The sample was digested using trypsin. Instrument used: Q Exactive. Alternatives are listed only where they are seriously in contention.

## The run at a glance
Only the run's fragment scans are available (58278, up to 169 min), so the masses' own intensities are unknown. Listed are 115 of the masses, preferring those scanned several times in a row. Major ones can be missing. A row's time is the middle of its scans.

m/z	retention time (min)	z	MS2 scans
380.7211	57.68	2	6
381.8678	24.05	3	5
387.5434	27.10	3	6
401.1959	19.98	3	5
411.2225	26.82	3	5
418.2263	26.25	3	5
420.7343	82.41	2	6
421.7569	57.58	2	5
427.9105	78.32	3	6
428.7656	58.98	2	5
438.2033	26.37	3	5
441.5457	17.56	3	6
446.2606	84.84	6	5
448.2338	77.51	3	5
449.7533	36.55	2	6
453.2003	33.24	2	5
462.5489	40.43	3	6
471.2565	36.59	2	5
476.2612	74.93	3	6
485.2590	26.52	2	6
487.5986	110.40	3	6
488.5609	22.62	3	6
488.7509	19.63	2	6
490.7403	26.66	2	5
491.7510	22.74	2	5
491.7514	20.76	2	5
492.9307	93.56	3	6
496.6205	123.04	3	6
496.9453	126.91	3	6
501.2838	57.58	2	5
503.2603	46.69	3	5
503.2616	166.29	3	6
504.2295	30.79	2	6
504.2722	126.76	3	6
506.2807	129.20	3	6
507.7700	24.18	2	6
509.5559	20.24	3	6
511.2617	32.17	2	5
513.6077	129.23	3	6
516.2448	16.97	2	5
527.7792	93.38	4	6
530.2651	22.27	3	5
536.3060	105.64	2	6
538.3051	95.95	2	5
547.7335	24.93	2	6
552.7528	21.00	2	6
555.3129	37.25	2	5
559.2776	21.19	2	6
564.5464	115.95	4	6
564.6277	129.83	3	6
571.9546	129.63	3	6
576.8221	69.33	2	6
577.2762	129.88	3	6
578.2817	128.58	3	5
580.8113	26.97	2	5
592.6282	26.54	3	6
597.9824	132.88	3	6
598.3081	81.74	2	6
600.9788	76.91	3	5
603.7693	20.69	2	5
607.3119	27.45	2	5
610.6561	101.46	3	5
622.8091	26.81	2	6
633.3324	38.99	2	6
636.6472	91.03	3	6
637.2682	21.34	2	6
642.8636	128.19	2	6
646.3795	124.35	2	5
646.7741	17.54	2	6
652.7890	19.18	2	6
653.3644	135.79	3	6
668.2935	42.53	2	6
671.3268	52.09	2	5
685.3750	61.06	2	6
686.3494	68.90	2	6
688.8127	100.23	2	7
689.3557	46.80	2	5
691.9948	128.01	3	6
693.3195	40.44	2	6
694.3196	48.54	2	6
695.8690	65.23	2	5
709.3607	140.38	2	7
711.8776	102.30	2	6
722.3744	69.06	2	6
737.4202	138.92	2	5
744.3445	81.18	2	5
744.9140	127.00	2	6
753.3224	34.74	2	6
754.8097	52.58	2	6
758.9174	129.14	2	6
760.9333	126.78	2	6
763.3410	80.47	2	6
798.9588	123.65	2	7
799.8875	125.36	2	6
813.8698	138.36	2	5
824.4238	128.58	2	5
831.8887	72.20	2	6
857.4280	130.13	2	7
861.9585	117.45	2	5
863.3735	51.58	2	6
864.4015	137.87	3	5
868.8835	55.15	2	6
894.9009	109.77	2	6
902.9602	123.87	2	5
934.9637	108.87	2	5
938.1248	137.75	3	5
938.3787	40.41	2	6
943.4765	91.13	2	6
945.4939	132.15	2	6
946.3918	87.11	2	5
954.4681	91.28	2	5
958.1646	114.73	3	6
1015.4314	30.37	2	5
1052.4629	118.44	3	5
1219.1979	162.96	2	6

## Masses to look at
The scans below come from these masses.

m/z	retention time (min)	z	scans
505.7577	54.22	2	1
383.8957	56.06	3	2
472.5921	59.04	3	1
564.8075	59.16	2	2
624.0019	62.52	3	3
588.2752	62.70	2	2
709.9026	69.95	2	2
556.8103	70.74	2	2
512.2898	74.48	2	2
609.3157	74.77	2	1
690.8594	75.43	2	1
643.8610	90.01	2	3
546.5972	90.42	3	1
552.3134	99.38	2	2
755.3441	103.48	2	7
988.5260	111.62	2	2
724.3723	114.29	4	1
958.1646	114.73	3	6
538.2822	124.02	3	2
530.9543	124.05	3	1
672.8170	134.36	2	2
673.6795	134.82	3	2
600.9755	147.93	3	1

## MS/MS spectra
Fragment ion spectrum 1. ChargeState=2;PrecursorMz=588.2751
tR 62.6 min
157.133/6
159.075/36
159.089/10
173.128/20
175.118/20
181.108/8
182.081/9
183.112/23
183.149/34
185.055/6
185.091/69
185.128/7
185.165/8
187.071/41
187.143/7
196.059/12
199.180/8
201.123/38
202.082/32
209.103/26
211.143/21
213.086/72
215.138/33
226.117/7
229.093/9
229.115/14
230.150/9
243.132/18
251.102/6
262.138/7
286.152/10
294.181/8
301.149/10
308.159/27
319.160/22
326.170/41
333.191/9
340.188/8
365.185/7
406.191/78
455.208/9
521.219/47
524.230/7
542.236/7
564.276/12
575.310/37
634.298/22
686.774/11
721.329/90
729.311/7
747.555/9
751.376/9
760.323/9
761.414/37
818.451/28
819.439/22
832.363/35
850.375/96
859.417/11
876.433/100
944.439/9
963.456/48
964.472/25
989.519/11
Top candidate: DPLESIDSGDK (0.99)
Peak assignments:
* 262.14 = y2
* 319.16 = y3
* 406.19 = y4
* 521.22 = y5
* 634.30 = y6
* 721.33 = y7
* 850.38 = y8
* 963.46 = y9
* 213.09 = b2
* 326.17 = b3
* 455.21 = b4
* 542.24 = b5
* 301.15 = y3-H2O
* 832.36 = y8-H2O
* 308.16 = b3-H2O
* 524.23 = b5-H2O
* 185.09 = a2
* 173.13 = int(SI-CO)
* 183.11 = int(SI-H2O)
* 183.15 = int(PL-CO)
* 201.12 = int(SI)
* 211.14 = int(PL)
* 215.14 = int(LE-CO)
* 229.12 = int(ID)
* 243.13 = int(LE)

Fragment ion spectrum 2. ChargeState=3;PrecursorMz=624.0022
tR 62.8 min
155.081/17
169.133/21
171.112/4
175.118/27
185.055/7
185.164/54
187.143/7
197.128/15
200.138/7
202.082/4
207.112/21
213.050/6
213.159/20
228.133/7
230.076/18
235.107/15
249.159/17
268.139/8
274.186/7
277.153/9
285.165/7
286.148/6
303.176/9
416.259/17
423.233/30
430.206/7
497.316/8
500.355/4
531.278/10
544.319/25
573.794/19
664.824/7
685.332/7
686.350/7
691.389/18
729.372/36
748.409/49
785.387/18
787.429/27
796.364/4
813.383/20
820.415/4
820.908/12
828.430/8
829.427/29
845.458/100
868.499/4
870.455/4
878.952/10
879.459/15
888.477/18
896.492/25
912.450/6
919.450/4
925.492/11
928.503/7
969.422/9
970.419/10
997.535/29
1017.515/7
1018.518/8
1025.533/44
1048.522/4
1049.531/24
Top candidate: IVQRPTSNEPGFQLQR (0.99)
Peak assignments:
* 175.12 = y1
* 303.18 = y2
* 416.26 = y3
* 544.32 = y4
* 691.39 = y5
* 748.41 = y6
* 845.46 = y7
* 423.23 = y7(2+)
* 829.43 = y14(2+)
* 878.95 = y15(2+)
* 213.16 = b2
* 497.32 = b4
* 249.16 = b4(2+)
* 896.49 = b8
* 1025.53 = b9
* 285.17 = y2-H2O
* 286.15 = y2-NH3
* 828.43 = y7-NH3
* 820.42 = y14-H2O(2+)
* 820.91 = y14-NH3(2+)
* 870.46 = y15-NH3(2+)
* 879.46 = b8-NH3
* 185.16 = a2
* 868.50 = a8
* 997.54 = a9
* 155.08 = int(PG)
* 200.14 = int(VQ-CO)
* 202.08 = int(SN)
* 228.13 = int(VQ)
* 430.21 = int(PGFQ)

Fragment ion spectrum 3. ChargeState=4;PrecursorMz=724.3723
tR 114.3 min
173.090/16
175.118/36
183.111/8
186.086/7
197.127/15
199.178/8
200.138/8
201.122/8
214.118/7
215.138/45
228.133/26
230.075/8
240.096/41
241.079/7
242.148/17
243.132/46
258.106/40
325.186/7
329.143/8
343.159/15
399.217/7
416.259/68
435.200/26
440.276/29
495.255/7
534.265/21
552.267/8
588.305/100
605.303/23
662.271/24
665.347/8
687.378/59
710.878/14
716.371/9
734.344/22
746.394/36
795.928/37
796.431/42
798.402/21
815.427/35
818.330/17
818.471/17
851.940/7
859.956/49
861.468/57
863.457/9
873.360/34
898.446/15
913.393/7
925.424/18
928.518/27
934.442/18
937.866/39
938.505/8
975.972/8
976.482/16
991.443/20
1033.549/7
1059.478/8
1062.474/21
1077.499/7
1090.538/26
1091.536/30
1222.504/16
Top candidate: unassigned

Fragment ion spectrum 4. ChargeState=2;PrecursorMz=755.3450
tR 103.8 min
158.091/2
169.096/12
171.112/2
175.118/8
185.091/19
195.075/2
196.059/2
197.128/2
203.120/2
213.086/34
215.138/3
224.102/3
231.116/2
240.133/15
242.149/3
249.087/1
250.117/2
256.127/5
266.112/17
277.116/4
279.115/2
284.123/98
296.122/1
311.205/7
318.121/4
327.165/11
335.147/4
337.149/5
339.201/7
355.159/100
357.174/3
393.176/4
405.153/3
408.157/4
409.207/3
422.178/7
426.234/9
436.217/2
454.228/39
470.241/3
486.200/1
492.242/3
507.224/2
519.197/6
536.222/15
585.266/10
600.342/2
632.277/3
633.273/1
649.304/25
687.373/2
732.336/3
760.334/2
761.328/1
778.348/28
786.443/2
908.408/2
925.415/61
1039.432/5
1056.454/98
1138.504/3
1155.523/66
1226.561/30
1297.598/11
Top candidate: DPAAVMFEINSC(+57.02)R (0.99)
Peak assignments:
* 175.12 = y1
* 335.15 = y2
* 422.18 = y3
* 536.22 = y4
* 649.30 = y5
* 778.35 = y6
* 925.42 = y7
* 1056.45 = y8
* 1155.52 = y9
* 1226.56 = y10
* 1297.60 = y11
* 213.09 = b2
* 284.12 = b3
* 355.16 = b4
* 454.23 = b5
* 585.27 = b6
* 732.34 = b7
* 158.09 = y1-NH3
* 318.12 = y2-NH3
* 405.15 = y3-NH3
* 519.20 = y4-NH3
* 632.28 = y5-NH3
* 760.33 = y6-H2O
* 761.33 = y6-NH3
* 1039.43 = y8-NH3
* 1138.50 = y9-NH3
* 195.08 = b2-H2O
* 266.11 = b3-H2O
* 337.15 = b4-H2O
* 436.22 = b5-H2O
* 185.09 = a2
* 256.13 = a3
* 327.17 = a4
* 426.23 = a5
* 169.10 = int(PA)
* 171.11 = int(AV)
* 203.12 = int(VM-CO)
* 231.12 = int(VM)
* 240.13 = int(PAA)
* 242.15 = int(AAV)
* 277.12 = int(FE)
* 279.12 = int(MF)
* 339.20 = int(PAAV)
* 357.17 = int(EIN)
* 408.16 = int(MFE)
* 470.24 = int(PAAVM)
* 507.22 = int(VMFE)

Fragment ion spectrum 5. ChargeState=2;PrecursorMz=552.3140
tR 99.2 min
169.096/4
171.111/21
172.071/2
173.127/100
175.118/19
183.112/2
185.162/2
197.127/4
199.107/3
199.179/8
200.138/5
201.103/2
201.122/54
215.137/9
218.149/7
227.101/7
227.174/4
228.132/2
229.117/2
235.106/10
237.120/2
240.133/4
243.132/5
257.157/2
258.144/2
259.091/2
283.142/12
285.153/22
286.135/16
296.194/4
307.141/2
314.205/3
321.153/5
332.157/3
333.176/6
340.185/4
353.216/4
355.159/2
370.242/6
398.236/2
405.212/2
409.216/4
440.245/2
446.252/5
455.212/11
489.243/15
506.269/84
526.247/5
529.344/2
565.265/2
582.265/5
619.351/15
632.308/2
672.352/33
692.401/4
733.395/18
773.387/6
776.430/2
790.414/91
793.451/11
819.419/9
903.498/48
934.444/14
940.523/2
Top candidate: SLLGNLPAYR (0.99)
Peak assignments:
* 175.12 = y1
* 409.22 = y3
* 506.27 = y4
* 619.35 = y5
* 733.40 = y6
* 790.41 = y7
* 903.50 = y8
* 201.12 = b2
* 314.21 = b3
* 321.15 = y2-NH3
* 489.24 = y4-NH3
* 773.39 = y7-NH3
* 183.11 = b2-H2O
* 296.19 = b3-H2O
* 353.22 = b4-H2O
* 173.13 = a2
* 169.10 = int(PA)
* 171.11 = int(LG)
* 172.07 = int(GN)
* 199.18 = int(LL-CO)
* 200.14 = int(NL-CO)
* 227.17 = int(LL)
* 228.13 = int(NL)
* 235.11 = int(AY)
* 285.15 = int(LGN)
* 332.16 = int(PAY)
* 398.24 = int(LLGN)

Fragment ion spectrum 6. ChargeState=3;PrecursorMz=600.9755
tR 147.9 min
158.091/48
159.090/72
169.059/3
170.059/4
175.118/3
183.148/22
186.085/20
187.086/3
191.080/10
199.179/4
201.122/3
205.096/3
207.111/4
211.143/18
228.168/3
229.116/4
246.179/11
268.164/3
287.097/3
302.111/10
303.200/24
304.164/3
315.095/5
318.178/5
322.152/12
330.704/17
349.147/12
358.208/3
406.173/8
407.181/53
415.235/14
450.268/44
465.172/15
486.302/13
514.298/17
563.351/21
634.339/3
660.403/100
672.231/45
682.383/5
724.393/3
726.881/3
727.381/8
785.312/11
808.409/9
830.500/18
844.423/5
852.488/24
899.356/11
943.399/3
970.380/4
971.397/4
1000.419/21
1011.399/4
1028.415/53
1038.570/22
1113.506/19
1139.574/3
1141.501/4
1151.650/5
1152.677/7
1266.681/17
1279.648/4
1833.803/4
Top candidate: NAYWDLWGLPLFGVK and a sodium ion in place of a proton (+21.982 Da), position not fixed by the fragments (0.90)
Peak assignments:
* 246.18 = y2
* 303.20 = y3
* 450.27 = y4
* 563.35 = y5
* 660.40 = y6
* 330.70 = y6(2+)
* 830.50 = y8
* 1266.68 = y11
* 726.88 = y12(2+)
* 808.41 = y13(2+)
* 186.09 = b2
* 349.15 = b3
* 672.23 = b5
* 785.31 = b6
* 971.40 = b7
* 1028.42 = b8
* 1141.50 = b9
* 228.17 = y2-H2O
* 169.06 = b2-NH3
* 1011.40 = b8-NH3
* 158.09 = a2
* 943.40 = a7
* 1000.42 = a8
* 1113.51 = a9
* 183.15 = int(LP-CO)
* 205.10 = int(FG)
* 211.14 = int(LP)
* 268.16 = int(GLP)
* 304.16 = int(FGV)
* 318.18 = int(LFG)
* 358.21 = int(PLF)
* 514.30 = int(PLFGV)
* 159.09 = W immonium

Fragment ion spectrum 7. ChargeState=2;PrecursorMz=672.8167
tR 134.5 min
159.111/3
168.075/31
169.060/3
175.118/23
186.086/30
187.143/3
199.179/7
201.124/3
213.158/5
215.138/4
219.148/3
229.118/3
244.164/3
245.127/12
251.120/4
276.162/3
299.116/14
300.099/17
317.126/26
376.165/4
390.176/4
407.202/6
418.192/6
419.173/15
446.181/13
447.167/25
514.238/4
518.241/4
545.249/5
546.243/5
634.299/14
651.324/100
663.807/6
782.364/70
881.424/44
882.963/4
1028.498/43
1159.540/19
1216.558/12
Top candidate: QGMFVMPFMTR (0.99)
Peak assignments:
* 175.12 = y1
* 276.16 = y2
* 407.20 = y3
* 651.32 = y5
* 782.36 = y6
* 881.42 = y7
* 1028.50 = y8
* 1159.54 = y9
* 1216.56 = y10
* 186.09 = b2
* 317.13 = b3
* 390.18 = y3-NH3
* 634.30 = y5-NH3
* 168.08 = b2-H2O
* 169.06 = b2-NH3
* 299.12 = b3-H2O
* 300.10 = b3-NH3
* 446.18 = b4-H2O
* 447.17 = b4-NH3
* 545.25 = b5-H2O
* 663.81 = p-H2O(2+)
* 245.13 = int(PF)
* 376.17 = int(MPF)

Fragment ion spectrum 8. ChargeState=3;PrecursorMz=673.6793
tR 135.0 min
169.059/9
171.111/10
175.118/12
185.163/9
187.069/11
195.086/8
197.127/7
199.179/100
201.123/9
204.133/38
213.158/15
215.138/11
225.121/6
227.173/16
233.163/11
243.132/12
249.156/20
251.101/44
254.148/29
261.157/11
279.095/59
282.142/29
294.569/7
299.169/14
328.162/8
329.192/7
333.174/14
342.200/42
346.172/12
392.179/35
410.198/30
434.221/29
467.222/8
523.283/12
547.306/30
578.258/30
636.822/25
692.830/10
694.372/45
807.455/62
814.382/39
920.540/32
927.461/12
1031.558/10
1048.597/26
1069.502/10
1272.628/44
Top candidate: LLDYIEPTFIHVMQDGK (0.90)
Peak assignments:
* 204.13 = y2
* 578.26 = y5
* 814.38 = y7
* 927.46 = y8
* 1272.63 = y11
* 636.82 = y11(2+)
* 227.17 = b2
* 342.20 = b3
* 692.83 = y12-NH3(2+)
* 199.18 = a2
* 328.16 = int(PTF-H2O)
* 346.17 = int(PTF)
* 392.18 = int(LDY)

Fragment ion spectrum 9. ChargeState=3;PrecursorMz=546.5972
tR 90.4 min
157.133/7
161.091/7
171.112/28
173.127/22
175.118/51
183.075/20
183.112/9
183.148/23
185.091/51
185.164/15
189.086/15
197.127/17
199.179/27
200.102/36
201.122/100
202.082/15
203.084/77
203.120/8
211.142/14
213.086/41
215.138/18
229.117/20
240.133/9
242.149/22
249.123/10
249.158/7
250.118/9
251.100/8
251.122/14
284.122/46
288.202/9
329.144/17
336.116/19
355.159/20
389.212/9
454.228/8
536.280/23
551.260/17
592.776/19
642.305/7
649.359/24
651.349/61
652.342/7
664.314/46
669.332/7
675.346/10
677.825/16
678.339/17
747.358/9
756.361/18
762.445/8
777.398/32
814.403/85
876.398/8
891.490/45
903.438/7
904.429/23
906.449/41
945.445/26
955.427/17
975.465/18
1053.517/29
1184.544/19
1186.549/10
Relative to scan 4, the neutral mass is about 128.09 Da heavier. Recurring here: scan 4's b2, b3, b4 and b5. Shifted by that mass: that scan's y4 to 664.31 (y5 here), y5 to 777.40 (y6 here), y6 to 906.45 (y7 here), y7 to 1053.52 (y8 here), y8 to 1184.54 (y9 here).
Top candidate: DPAAVMFEINSC(+57.02)RK (0.99)
Peak assignments:
* 664.31 = y5
* 777.40 = y6
* 906.45 = y7
* 1053.52 = y8
* 1184.54 = y9
* 592.78 = y9(2+)
* 642.31 = y10(2+)
* 677.83 = y11(2+)
* 213.09 = b2
* 284.12 = b3
* 355.16 = b4
* 454.23 = b5
* 185.09 = a2
* 240.13 = int(PAA)
* 242.15 = int(AAV)

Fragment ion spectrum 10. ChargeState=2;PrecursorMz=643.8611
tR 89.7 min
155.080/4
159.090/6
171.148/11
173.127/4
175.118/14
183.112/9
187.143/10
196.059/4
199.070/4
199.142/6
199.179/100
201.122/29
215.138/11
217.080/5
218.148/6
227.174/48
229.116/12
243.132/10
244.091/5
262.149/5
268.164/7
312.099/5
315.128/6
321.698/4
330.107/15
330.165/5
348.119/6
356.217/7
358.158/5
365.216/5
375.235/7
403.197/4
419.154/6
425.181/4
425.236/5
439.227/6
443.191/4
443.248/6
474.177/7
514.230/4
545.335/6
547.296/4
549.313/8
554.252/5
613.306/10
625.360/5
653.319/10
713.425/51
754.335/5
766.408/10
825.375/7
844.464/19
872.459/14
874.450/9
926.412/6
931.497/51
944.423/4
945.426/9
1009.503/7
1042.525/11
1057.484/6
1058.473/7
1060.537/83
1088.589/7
Top candidate: LIESMAPGIISR (0.99)
Peak assignments:
* 175.12 = y1
* 262.15 = y2
* 375.24 = y3
* 545.34 = y5
* 321.70 = y6(2+)
* 713.43 = y7
* 844.46 = y8
* 931.50 = y9
* 1060.54 = y10
* 227.17 = b2
* 356.22 = b3
* 443.25 = b4
* 625.36 = y6-NH3
* 1042.53 = y10-H2O
* 425.24 = b4-H2O
* 199.18 = a2
* 155.08 = int(PG)
* 173.13 = int(IS-CO)
* 183.11 = int(IS-H2O)
* 199.07 = int(ES-H2O)
* 201.12 = int(IS)
* 215.14 = int(IE-CO)
* 217.08 = int(ES)
* 243.13 = int(IE)
* 268.16 = int(PGI)
* 330.11 = int(ESM-H2O)
* 330.17 = int(IES)
* 348.12 = int(ESM)
* 419.15 = int(ESMA)

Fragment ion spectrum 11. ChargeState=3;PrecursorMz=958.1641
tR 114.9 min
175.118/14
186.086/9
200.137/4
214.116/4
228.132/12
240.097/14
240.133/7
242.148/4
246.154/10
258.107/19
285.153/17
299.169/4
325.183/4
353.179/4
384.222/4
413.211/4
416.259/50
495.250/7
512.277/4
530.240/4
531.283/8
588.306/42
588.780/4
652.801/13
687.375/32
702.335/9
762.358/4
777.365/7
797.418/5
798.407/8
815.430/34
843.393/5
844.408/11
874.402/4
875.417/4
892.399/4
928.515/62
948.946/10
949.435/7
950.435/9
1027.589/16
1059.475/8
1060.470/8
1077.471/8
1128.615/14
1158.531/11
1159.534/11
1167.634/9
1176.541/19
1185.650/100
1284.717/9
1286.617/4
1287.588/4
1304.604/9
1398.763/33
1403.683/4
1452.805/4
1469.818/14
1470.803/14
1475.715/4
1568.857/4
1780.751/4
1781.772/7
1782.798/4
Top candidate: EQIDKYDQGVQVANVGTVLQVGDGIAR (0.99)
Peak assignments:
* 175.12 = y1
* 246.15 = y2
* 416.26 = y4
* 531.28 = y5
* 588.31 = y6
* 687.38 = y7
* 815.43 = y8
* 928.52 = y9
* 1027.59 = y10
* 1128.62 = y11
* 1185.65 = y12
* 1284.72 = y13
* 1398.76 = y14
* 1469.82 = y15
* 1568.86 = y16
* 258.11 = b2
* 777.37 = b6
* 892.40 = b7
* 1077.47 = b9
* 1176.54 = b10
* 588.78 = b10(2+)
* 1304.60 = b11
* 652.80 = b11(2+)
* 1403.68 = b12
* 702.34 = b12(2+)
* 844.41 = b15(2+)
* 797.42 = y8-H2O
* 798.41 = y8-NH3
* 1167.63 = y12-H2O
* 240.10 = b2-H2O
* 353.18 = b3-H2O
* 874.40 = b7-H2O
* 1059.48 = b9-H2O
* 530.24 = b9-H2O(2+)
* 1158.53 = b10-H2O
* 1159.53 = b10-NH3
* 1287.59 = b11-NH3
* 186.09 = int(QG)
* 200.14 = int(VQ-CO)
* 214.12 = int(NV)
* 228.13 = int(VQ)
* 242.15 = int(QI)
* 285.15 = int(QGV)
* 299.17 = int(QVA)
* 384.22 = int(GVQV)
* 413.21 = int(QGVQ)
* 1060.47 = b9-H2O+i

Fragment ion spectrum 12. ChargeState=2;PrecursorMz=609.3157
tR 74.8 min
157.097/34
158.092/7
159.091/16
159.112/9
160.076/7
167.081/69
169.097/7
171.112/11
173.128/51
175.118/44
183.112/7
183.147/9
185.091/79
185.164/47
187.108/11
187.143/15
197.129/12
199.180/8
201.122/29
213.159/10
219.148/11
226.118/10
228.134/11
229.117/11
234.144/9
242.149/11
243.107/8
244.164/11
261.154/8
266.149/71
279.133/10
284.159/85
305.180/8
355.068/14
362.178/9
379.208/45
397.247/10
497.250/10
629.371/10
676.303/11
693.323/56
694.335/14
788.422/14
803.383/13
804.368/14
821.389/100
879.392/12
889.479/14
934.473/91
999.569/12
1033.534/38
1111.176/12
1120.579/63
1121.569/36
Top candidate: PSVIQNAEGFR (0.99)
Peak assignments:
* 175.12 = y1
* 379.21 = y3
* 693.32 = y6
* 821.39 = y7
* 934.47 = y8
* 1033.53 = y9
* 1120.58 = y10
* 185.09 = b2
* 284.16 = b3
* 397.25 = b4
* 158.09 = y1-NH3
* 362.18 = y3-NH3
* 676.30 = y6-NH3
* 803.38 = y7-H2O
* 804.37 = y7-NH3
* 167.08 = b2-H2O
* 266.15 = b3-H2O
* 157.10 = a2
* 159.11 = int(SV-CO)
* 169.10 = int(SV-H2O)
* 185.16 = int(VI-CO)
* 187.11 = int(SV)
* 213.16 = int(VI)
* 242.15 = int(IQ)
* 243.11 = int(QN)

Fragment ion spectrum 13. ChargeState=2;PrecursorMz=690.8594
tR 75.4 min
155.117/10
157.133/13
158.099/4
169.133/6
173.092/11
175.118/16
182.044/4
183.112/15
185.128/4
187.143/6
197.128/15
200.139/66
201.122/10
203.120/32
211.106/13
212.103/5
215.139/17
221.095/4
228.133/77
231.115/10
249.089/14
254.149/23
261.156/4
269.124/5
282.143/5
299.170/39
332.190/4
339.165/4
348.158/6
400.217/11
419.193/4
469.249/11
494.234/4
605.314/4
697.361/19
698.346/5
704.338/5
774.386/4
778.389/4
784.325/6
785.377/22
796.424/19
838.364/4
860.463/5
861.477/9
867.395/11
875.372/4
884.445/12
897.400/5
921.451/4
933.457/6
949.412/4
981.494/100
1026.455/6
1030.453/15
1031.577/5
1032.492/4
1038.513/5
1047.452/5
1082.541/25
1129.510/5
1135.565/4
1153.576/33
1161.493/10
Top candidate: NLATPVSTSSFTR (0.99)
Peak assignments:
* 175.12 = y1
* 698.35 = y6
* 785.38 = y7
* 884.45 = y8
* 981.49 = y9
* 1082.54 = y10
* 1153.58 = y11
* 228.13 = b2
* 299.17 = b3
* 400.22 = b4
* 1135.57 = y11-H2O
* 211.11 = b2-NH3
* 282.14 = b3-NH3
* 200.14 = a2
* 157.13 = int(LA-CO)
* 169.13 = int(PV-CO)
* 173.09 = int(AT)
* 185.13 = int(LA)
* 197.13 = int(PV)

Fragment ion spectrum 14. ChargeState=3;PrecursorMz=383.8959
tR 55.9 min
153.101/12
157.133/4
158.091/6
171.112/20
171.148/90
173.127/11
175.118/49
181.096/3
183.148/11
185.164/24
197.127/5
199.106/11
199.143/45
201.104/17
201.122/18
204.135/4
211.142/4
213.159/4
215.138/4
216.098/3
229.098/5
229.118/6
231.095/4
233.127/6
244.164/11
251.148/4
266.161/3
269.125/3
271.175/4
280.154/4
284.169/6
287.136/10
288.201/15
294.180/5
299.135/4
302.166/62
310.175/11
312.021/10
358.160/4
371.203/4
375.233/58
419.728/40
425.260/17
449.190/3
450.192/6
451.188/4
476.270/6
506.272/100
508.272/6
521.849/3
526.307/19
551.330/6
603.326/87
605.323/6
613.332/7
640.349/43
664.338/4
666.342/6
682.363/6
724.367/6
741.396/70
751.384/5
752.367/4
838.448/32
Top candidate: VVLPTNTHLR (0.99)
Peak assignments:
* 175.12 = y1
* 288.20 = y2
* 425.26 = y3
* 526.31 = y4
* 640.35 = y5
* 741.40 = y6
* 371.20 = y6(2+)
* 838.45 = y7
* 419.73 = y7(2+)
* 280.15 = y7(3+)
* 476.27 = y8(2+)
* 199.14 = b2
* 158.09 = y1-NH3
* 271.18 = y2-NH3
* 724.37 = y6-NH3
* 171.15 = a2
* 171.11 = int(PT-CO)
* 181.10 = int(PT-H2O)
* 183.15 = int(LP-CO)
* 185.16 = int(VL-CO)
* 199.11 = int(PT)
* 211.14 = int(LP)
* 213.16 = int(VL)
* 216.10 = int(TN)
* 251.15 = int(HL)
* 664.34 = int(PTNTHL)

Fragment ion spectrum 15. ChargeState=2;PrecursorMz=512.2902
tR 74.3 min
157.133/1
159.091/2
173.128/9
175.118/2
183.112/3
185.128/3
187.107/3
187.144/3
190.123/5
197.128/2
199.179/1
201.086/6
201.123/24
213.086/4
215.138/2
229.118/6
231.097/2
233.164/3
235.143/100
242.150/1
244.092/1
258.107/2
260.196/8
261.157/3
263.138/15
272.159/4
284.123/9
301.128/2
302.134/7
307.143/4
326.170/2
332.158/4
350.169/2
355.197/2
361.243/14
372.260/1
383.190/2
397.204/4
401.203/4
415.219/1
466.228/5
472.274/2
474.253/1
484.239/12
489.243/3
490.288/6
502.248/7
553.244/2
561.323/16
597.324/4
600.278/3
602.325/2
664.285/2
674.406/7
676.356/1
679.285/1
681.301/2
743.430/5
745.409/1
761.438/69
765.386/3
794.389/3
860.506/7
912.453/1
Top candidate: YVSLAETIK (0.99)
Peak assignments:
* 260.20 = y2
* 361.24 = y3
* 490.29 = y4
* 561.32 = y5
* 674.41 = y6
* 761.44 = y7
* 860.51 = y8
* 263.14 = b2
* 350.17 = b3
* 472.27 = y4-H2O
* 272.16 = y5-H2O(2+)
* 743.43 = y7-H2O
* 332.16 = b3-H2O
* 235.14 = a2
* 157.13 = int(LA-CO)
* 173.13 = int(SL-CO)
* 183.11 = int(SL-H2O)
* 185.13 = int(LA)
* 187.11 = int(VS)
* 187.14 = int(TI-CO)
* 197.13 = int(TI-H2O)
* 201.09 = int(AE)
* 201.12 = int(SL)
* 213.09 = int(ET-H2O)
* 215.14 = int(TI)
* 231.10 = int(ET)
* 284.12 = int(AET-H2O)
* 302.13 = int(AET)
* 401.20 = int(SLAE)
* 415.22 = int(LAET)

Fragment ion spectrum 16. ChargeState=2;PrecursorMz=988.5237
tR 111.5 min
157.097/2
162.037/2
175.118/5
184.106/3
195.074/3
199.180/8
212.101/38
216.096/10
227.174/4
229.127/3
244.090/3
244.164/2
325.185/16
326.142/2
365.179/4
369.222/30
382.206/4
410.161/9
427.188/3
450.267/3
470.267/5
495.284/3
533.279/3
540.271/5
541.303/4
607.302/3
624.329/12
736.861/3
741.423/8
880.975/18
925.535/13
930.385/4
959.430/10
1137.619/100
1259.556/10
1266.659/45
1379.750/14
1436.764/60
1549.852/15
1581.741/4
Top candidate: TNPNLGLEPDALSLATPPR (0.99)
Peak assignments:
* 175.12 = y1
* 369.22 = y3
* 470.27 = y4
* 541.30 = y5
* 741.42 = y7
* 925.54 = y9
* 1137.62 = y11
* 1266.66 = y12
* 1379.75 = y13
* 1436.76 = y14
* 1549.85 = y15
* 880.98 = y17(2+)
* 216.10 = b2
* 427.19 = b4
* 540.27 = b5
* 410.16 = b4-NH3
* 184.11 = int(NP-CO)
* 212.10 = int(NP)
* 325.19 = int(PNL)
* 326.14 = int(NPN)
* 382.21 = int(PNLG)
* 624.33 = int(PNLGLE)

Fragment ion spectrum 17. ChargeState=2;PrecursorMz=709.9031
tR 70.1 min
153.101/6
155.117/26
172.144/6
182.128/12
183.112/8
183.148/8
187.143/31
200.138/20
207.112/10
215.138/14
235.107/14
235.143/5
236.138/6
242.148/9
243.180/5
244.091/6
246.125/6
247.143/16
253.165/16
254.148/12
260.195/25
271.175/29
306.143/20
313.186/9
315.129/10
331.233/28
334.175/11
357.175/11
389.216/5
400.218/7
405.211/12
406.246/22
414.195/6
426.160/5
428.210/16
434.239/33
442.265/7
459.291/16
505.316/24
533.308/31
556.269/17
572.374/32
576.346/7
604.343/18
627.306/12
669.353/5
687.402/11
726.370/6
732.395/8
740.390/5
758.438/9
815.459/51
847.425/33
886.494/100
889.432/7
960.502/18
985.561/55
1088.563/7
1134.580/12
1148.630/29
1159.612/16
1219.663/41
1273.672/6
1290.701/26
Top candidate: KAAYVAGADLQALK (0.99)
Peak assignments:
* 260.20 = y2
* 331.23 = y3
* 459.29 = y4
* 572.37 = y5
* 687.40 = y6
* 758.44 = y7
* 815.46 = y8
* 886.49 = y9
* 985.56 = y10
* 1148.63 = y11
* 1219.66 = y12
* 1290.70 = y13
* 200.14 = b2
* 271.18 = b3
* 434.24 = b4
* 533.31 = b5
* 604.34 = b6
* 732.40 = b8
* 847.43 = b9
* 960.50 = b10
* 1088.56 = b11
* 1159.61 = b12
* 442.27 = y4-NH3
* 1273.67 = y13-NH3
* 182.13 = b2-H2O
* 183.11 = b2-NH3
* 253.17 = b3-H2O
* 254.15 = b3-NH3
* 172.14 = a2
* 243.18 = a3
* 406.25 = a4
* 576.35 = a6
* 207.11 = int(AY-CO)
* 235.11 = int(AY)
* 242.15 = int(LQ)
* 244.09 = int(GAD)
* 306.14 = int(AAY)
* 313.19 = int(LQA)
* 315.13 = int(AGAD)
* 334.18 = int(AYV)
* 357.18 = int(DLQ)
* 405.21 = int(AAYV)
* 428.21 = int(ADLQ)

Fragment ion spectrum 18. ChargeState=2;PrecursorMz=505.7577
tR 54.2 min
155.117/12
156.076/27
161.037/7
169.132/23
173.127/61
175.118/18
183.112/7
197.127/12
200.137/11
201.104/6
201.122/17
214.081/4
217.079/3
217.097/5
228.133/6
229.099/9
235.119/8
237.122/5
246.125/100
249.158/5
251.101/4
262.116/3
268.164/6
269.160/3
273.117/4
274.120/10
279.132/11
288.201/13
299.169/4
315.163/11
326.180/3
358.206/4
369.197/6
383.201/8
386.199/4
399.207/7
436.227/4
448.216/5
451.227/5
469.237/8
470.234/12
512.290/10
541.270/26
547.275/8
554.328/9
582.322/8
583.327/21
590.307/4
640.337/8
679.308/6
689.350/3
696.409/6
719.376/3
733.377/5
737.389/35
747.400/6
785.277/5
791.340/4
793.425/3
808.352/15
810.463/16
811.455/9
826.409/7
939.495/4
Top candidate: C(+57.02)LPVASGGIH (0.99)
Peak assignments:
* 156.08 = y1
* 269.16 = y2
* 326.18 = y3
* 383.20 = y4
* 640.34 = y7
* 737.39 = y8
* 369.20 = y8(2+)
* 274.12 = b2
* 470.23 = b4
* 719.38 = y8-H2O
* 246.13 = a2
* 228.13 = int(GGI)
* 268.16 = int(PVA)
* 273.12 = int(ASGG)
* 315.16 = int(VASG)
* 469.24 = int(PVASGG)

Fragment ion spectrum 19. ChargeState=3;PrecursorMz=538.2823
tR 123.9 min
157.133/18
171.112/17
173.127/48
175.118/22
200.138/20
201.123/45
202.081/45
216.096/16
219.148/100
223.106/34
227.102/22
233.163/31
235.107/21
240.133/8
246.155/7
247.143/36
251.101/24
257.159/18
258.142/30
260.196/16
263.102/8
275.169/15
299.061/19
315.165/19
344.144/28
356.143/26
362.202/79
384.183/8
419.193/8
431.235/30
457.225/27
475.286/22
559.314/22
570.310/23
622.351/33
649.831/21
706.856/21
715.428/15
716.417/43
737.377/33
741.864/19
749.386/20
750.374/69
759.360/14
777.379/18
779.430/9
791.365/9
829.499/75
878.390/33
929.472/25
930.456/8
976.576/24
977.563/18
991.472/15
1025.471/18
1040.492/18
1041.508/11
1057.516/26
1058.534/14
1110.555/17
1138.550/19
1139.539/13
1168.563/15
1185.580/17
Top candidate: ISNLQQAVDFISQK, carrying a sodium ion in place of a proton (+21.982 Da) at an undetermined site (0.90)
Peak assignments:
* 275.17 = y2
* 362.20 = y3
* 475.29 = y4
* 622.35 = y5
* 759.36 = y6
* 929.47 = y8
* 1057.52 = y9
* 1185.58 = y10
* 649.83 = y11(2+)
* 706.86 = y12(2+)
* 750.37 = y13(2+)
* 201.12 = b2
* 315.17 = b3
* 991.47 = b9
* 1138.55 = b10
* 257.16 = y2-H2O
* 258.14 = y2-NH3
* 1040.49 = y9-NH3
* 1168.56 = y10-NH3
* 741.86 = y13-NH3(2+)
* 173.13 = a2
* 1110.56 = a10

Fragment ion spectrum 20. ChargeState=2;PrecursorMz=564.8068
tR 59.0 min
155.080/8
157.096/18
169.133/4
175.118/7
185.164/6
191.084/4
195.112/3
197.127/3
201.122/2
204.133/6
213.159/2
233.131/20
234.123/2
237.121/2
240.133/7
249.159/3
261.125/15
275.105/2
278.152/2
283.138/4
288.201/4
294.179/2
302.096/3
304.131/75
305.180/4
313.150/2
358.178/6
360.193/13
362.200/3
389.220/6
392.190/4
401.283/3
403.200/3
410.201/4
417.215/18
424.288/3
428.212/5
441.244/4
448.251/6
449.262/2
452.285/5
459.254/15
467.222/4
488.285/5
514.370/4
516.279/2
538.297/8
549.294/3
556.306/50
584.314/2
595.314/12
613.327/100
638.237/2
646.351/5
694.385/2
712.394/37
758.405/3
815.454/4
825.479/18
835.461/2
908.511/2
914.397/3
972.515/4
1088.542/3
Top candidate: GVM(+15.99)LVGPPGTGK (0.99)
Peak assignments:
* 204.13 = y2
* 305.18 = y3
* 362.20 = y4
* 459.25 = y5
* 556.31 = y6
* 613.33 = y7
* 712.39 = y8
* 825.48 = y9
* 972.52 = y10
* 157.10 = b2
* 304.13 = b3
* 417.22 = b4
* 516.28 = b5
* 441.24 = y5-H2O
* 538.30 = y6-H2O
* 595.31 = y7-H2O
* 694.39 = y8-H2O
* 908.51 = y10-CH4SO
* 240.13 = b3-CH4SO
* 452.29 = b5-CH4SO
* 389.22 = a4
* 488.29 = a5
* 155.08 = int(GP)
* 185.16 = int(LV-CO)
* 195.11 = int(PP)
* 213.16 = int(LV)
* 233.13 = int(M(+15.99)L-CO)
* 261.13 = int(M(+15.99)L)
* 313.15 = int(PGTG)
* 360.19 = int(VM(+15.99)L)
* 410.20 = int(PPGTG)

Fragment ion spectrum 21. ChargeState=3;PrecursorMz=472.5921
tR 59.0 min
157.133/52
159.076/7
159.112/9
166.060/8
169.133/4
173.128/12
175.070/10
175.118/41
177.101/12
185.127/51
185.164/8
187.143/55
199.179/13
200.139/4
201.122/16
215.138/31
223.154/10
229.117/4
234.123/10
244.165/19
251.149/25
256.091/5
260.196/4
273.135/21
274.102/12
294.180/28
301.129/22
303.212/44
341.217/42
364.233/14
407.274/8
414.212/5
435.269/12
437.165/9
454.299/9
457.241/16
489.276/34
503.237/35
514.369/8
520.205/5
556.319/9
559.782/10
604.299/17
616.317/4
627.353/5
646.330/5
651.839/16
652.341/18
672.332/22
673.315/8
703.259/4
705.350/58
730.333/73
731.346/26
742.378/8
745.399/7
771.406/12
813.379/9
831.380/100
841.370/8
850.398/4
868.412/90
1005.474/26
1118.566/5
Top candidate: IALLHYTDGEKR (0.99)
Peak assignments:
* 175.12 = y1
* 303.21 = y2
* 489.28 = y4
* 604.30 = y5
* 705.35 = y6
* 868.41 = y7
* 1005.47 = y8
* 503.24 = y8(2+)
* 1118.57 = y9
* 559.78 = y9(2+)
* 616.32 = y10(2+)
* 651.84 = y11(2+)
* 185.13 = b2
* 850.40 = y7-H2O
* 157.13 = a2
* 256.09 = int(TDG-H2O)
* 274.10 = int(TDG)
* 364.23 = int(LLH)
* 414.21 = int(LHY)
* 435.27 = int(ALLH)
* 437.17 = int(YTDG)
* 652.34 = y11(2+)+i

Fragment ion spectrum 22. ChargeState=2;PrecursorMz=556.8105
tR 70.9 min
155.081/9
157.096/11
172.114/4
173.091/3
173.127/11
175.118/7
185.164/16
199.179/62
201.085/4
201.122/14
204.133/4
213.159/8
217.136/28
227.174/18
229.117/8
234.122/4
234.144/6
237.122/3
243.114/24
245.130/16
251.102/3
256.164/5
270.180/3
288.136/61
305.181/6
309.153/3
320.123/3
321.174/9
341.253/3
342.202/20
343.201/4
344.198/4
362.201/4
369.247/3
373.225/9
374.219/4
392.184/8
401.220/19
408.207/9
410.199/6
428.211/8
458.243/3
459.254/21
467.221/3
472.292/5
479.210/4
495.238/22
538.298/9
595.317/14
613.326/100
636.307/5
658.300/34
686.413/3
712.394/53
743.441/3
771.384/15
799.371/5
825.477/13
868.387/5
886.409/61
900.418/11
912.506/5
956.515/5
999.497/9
Relative to scan 20, the neutral mass is about 15.99 Da lighter. Shared peaks include scan 20's b2, y2, y3, y4, y5, y7, y8 and y9. Moved by the same mass: that scan's b3 to 288.14, b4 to 401.22, y10 to 956.52.
Top candidate: GVMLVGPPGTGK (0.99)
Peak assignments:
* 204.13 = y2
* 305.18 = y3
* 362.20 = y4
* 459.25 = y5
* 613.33 = y7
* 712.39 = y8
* 825.48 = y9
* 956.52 = y10
* 157.10 = b2
* 288.14 = b3
* 401.22 = b4
* 538.30 = y6-H2O
* 595.32 = y7-H2O
* 373.23 = a4
* 270.18 = int(LVG)
* 309.15 = int(GPPG)
* 344.20 = int(VML)
* 410.20 = int(PPGTG)

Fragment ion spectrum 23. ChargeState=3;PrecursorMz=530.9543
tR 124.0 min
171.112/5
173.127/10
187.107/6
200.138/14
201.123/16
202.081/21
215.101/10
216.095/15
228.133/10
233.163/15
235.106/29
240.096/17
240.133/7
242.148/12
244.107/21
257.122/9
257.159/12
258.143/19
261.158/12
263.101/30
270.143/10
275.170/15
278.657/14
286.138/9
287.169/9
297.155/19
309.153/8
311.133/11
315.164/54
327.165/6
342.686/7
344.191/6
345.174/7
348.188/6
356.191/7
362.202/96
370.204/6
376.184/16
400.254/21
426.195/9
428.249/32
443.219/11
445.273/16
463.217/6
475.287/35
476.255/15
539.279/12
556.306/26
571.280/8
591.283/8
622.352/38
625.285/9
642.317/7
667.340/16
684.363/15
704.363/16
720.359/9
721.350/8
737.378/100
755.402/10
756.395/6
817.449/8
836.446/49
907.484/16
Compared with scan 19, the neutral mass is about 21.98 Da lighter. The peaks in common include that scan's b2, b3, y2, y3, y4 and y5. Shifted by that mass: that scan's y6 to 737.38, y8 to 907.48.
Top candidate: ISNLQQAVDFISQK (0.99)
Peak assignments:
* 275.17 = y2
* 362.20 = y3
* 475.29 = y4
* 622.35 = y5
* 737.38 = y6
* 836.45 = y7
* 907.48 = y8
* 201.12 = b2
* 315.16 = b3
* 428.25 = b4
* 556.31 = b5
* 684.36 = b6
* 755.40 = b7
* 257.16 = y2-H2O
* 258.14 = y2-NH3
* 344.19 = y3-H2O
* 345.17 = y3-NH3
* 720.36 = y6-NH3
* 297.16 = b3-H2O
* 539.28 = b5-NH3
* 667.34 = b6-NH3
* 173.13 = a2
* 287.17 = a3
* 400.25 = a4
* 171.11 = int(AV)
* 187.11 = int(VD-CO)
* 200.14 = int(NL-CO)
* 202.08 = int(SN)
* 215.10 = int(VD)
* 216.10 = int(SQ)
* 228.13 = int(NL)
* 233.16 = int(FI-CO)
* 235.11 = int(DF-CO)
* 242.15 = int(LQ)
* 257.12 = int(QQ)
* 261.16 = int(FI)
* 263.10 = int(DF)
* 286.14 = int(AVD)
* 348.19 = int(FIS)
* 356.19 = int(NLQ)
* 370.20 = int(LQQ)
* 376.18 = int(DFI)
* 443.22 = int(SNLQ)
* 463.22 = int(DFIS)

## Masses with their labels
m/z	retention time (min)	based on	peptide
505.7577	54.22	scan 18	C(+57.02)LPVASGGIH
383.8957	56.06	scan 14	VVLPTNTHLR
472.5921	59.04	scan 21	IALLHYTDGEKR
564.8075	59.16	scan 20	GVM(+15.99)LVGPPGTGK
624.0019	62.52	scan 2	IVQRPTSNEPGFQLQR
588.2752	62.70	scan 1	DPLESIDSGDK
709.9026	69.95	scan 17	KAAYVAGADLQALK
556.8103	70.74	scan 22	GVMLVGPPGTGK
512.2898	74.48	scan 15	YVSLAETIK
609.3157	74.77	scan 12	PSVIQNAEGFR
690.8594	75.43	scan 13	NLATPVSTSSFTR
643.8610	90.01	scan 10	LIESMAPGIISR
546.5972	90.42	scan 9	DPAAVMFEINSC(+57.02)RK
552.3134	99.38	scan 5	SLLGNLPAYR
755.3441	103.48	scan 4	DPAAVMFEINSC(+57.02)R
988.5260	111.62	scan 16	TNPNLGLEPDALSLATPPR
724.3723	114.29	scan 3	unknown
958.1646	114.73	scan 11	EQIDKYDQGVQVANVGTVLQVGDGIAR
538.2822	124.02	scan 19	ISNLQQAVDFISQK and a sodium ion in place of a proton (+21.982 Da), position not fixed by the fragments
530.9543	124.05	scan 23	ISNLQQAVDFISQK
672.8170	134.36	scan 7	QGMFVMPFMTR
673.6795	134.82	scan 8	LLDYIEPTFIHVMQDGK
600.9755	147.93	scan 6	NAYWDLWGLPLFGVK plus a sodium ion in place of a proton (+21.982 Da), site not determined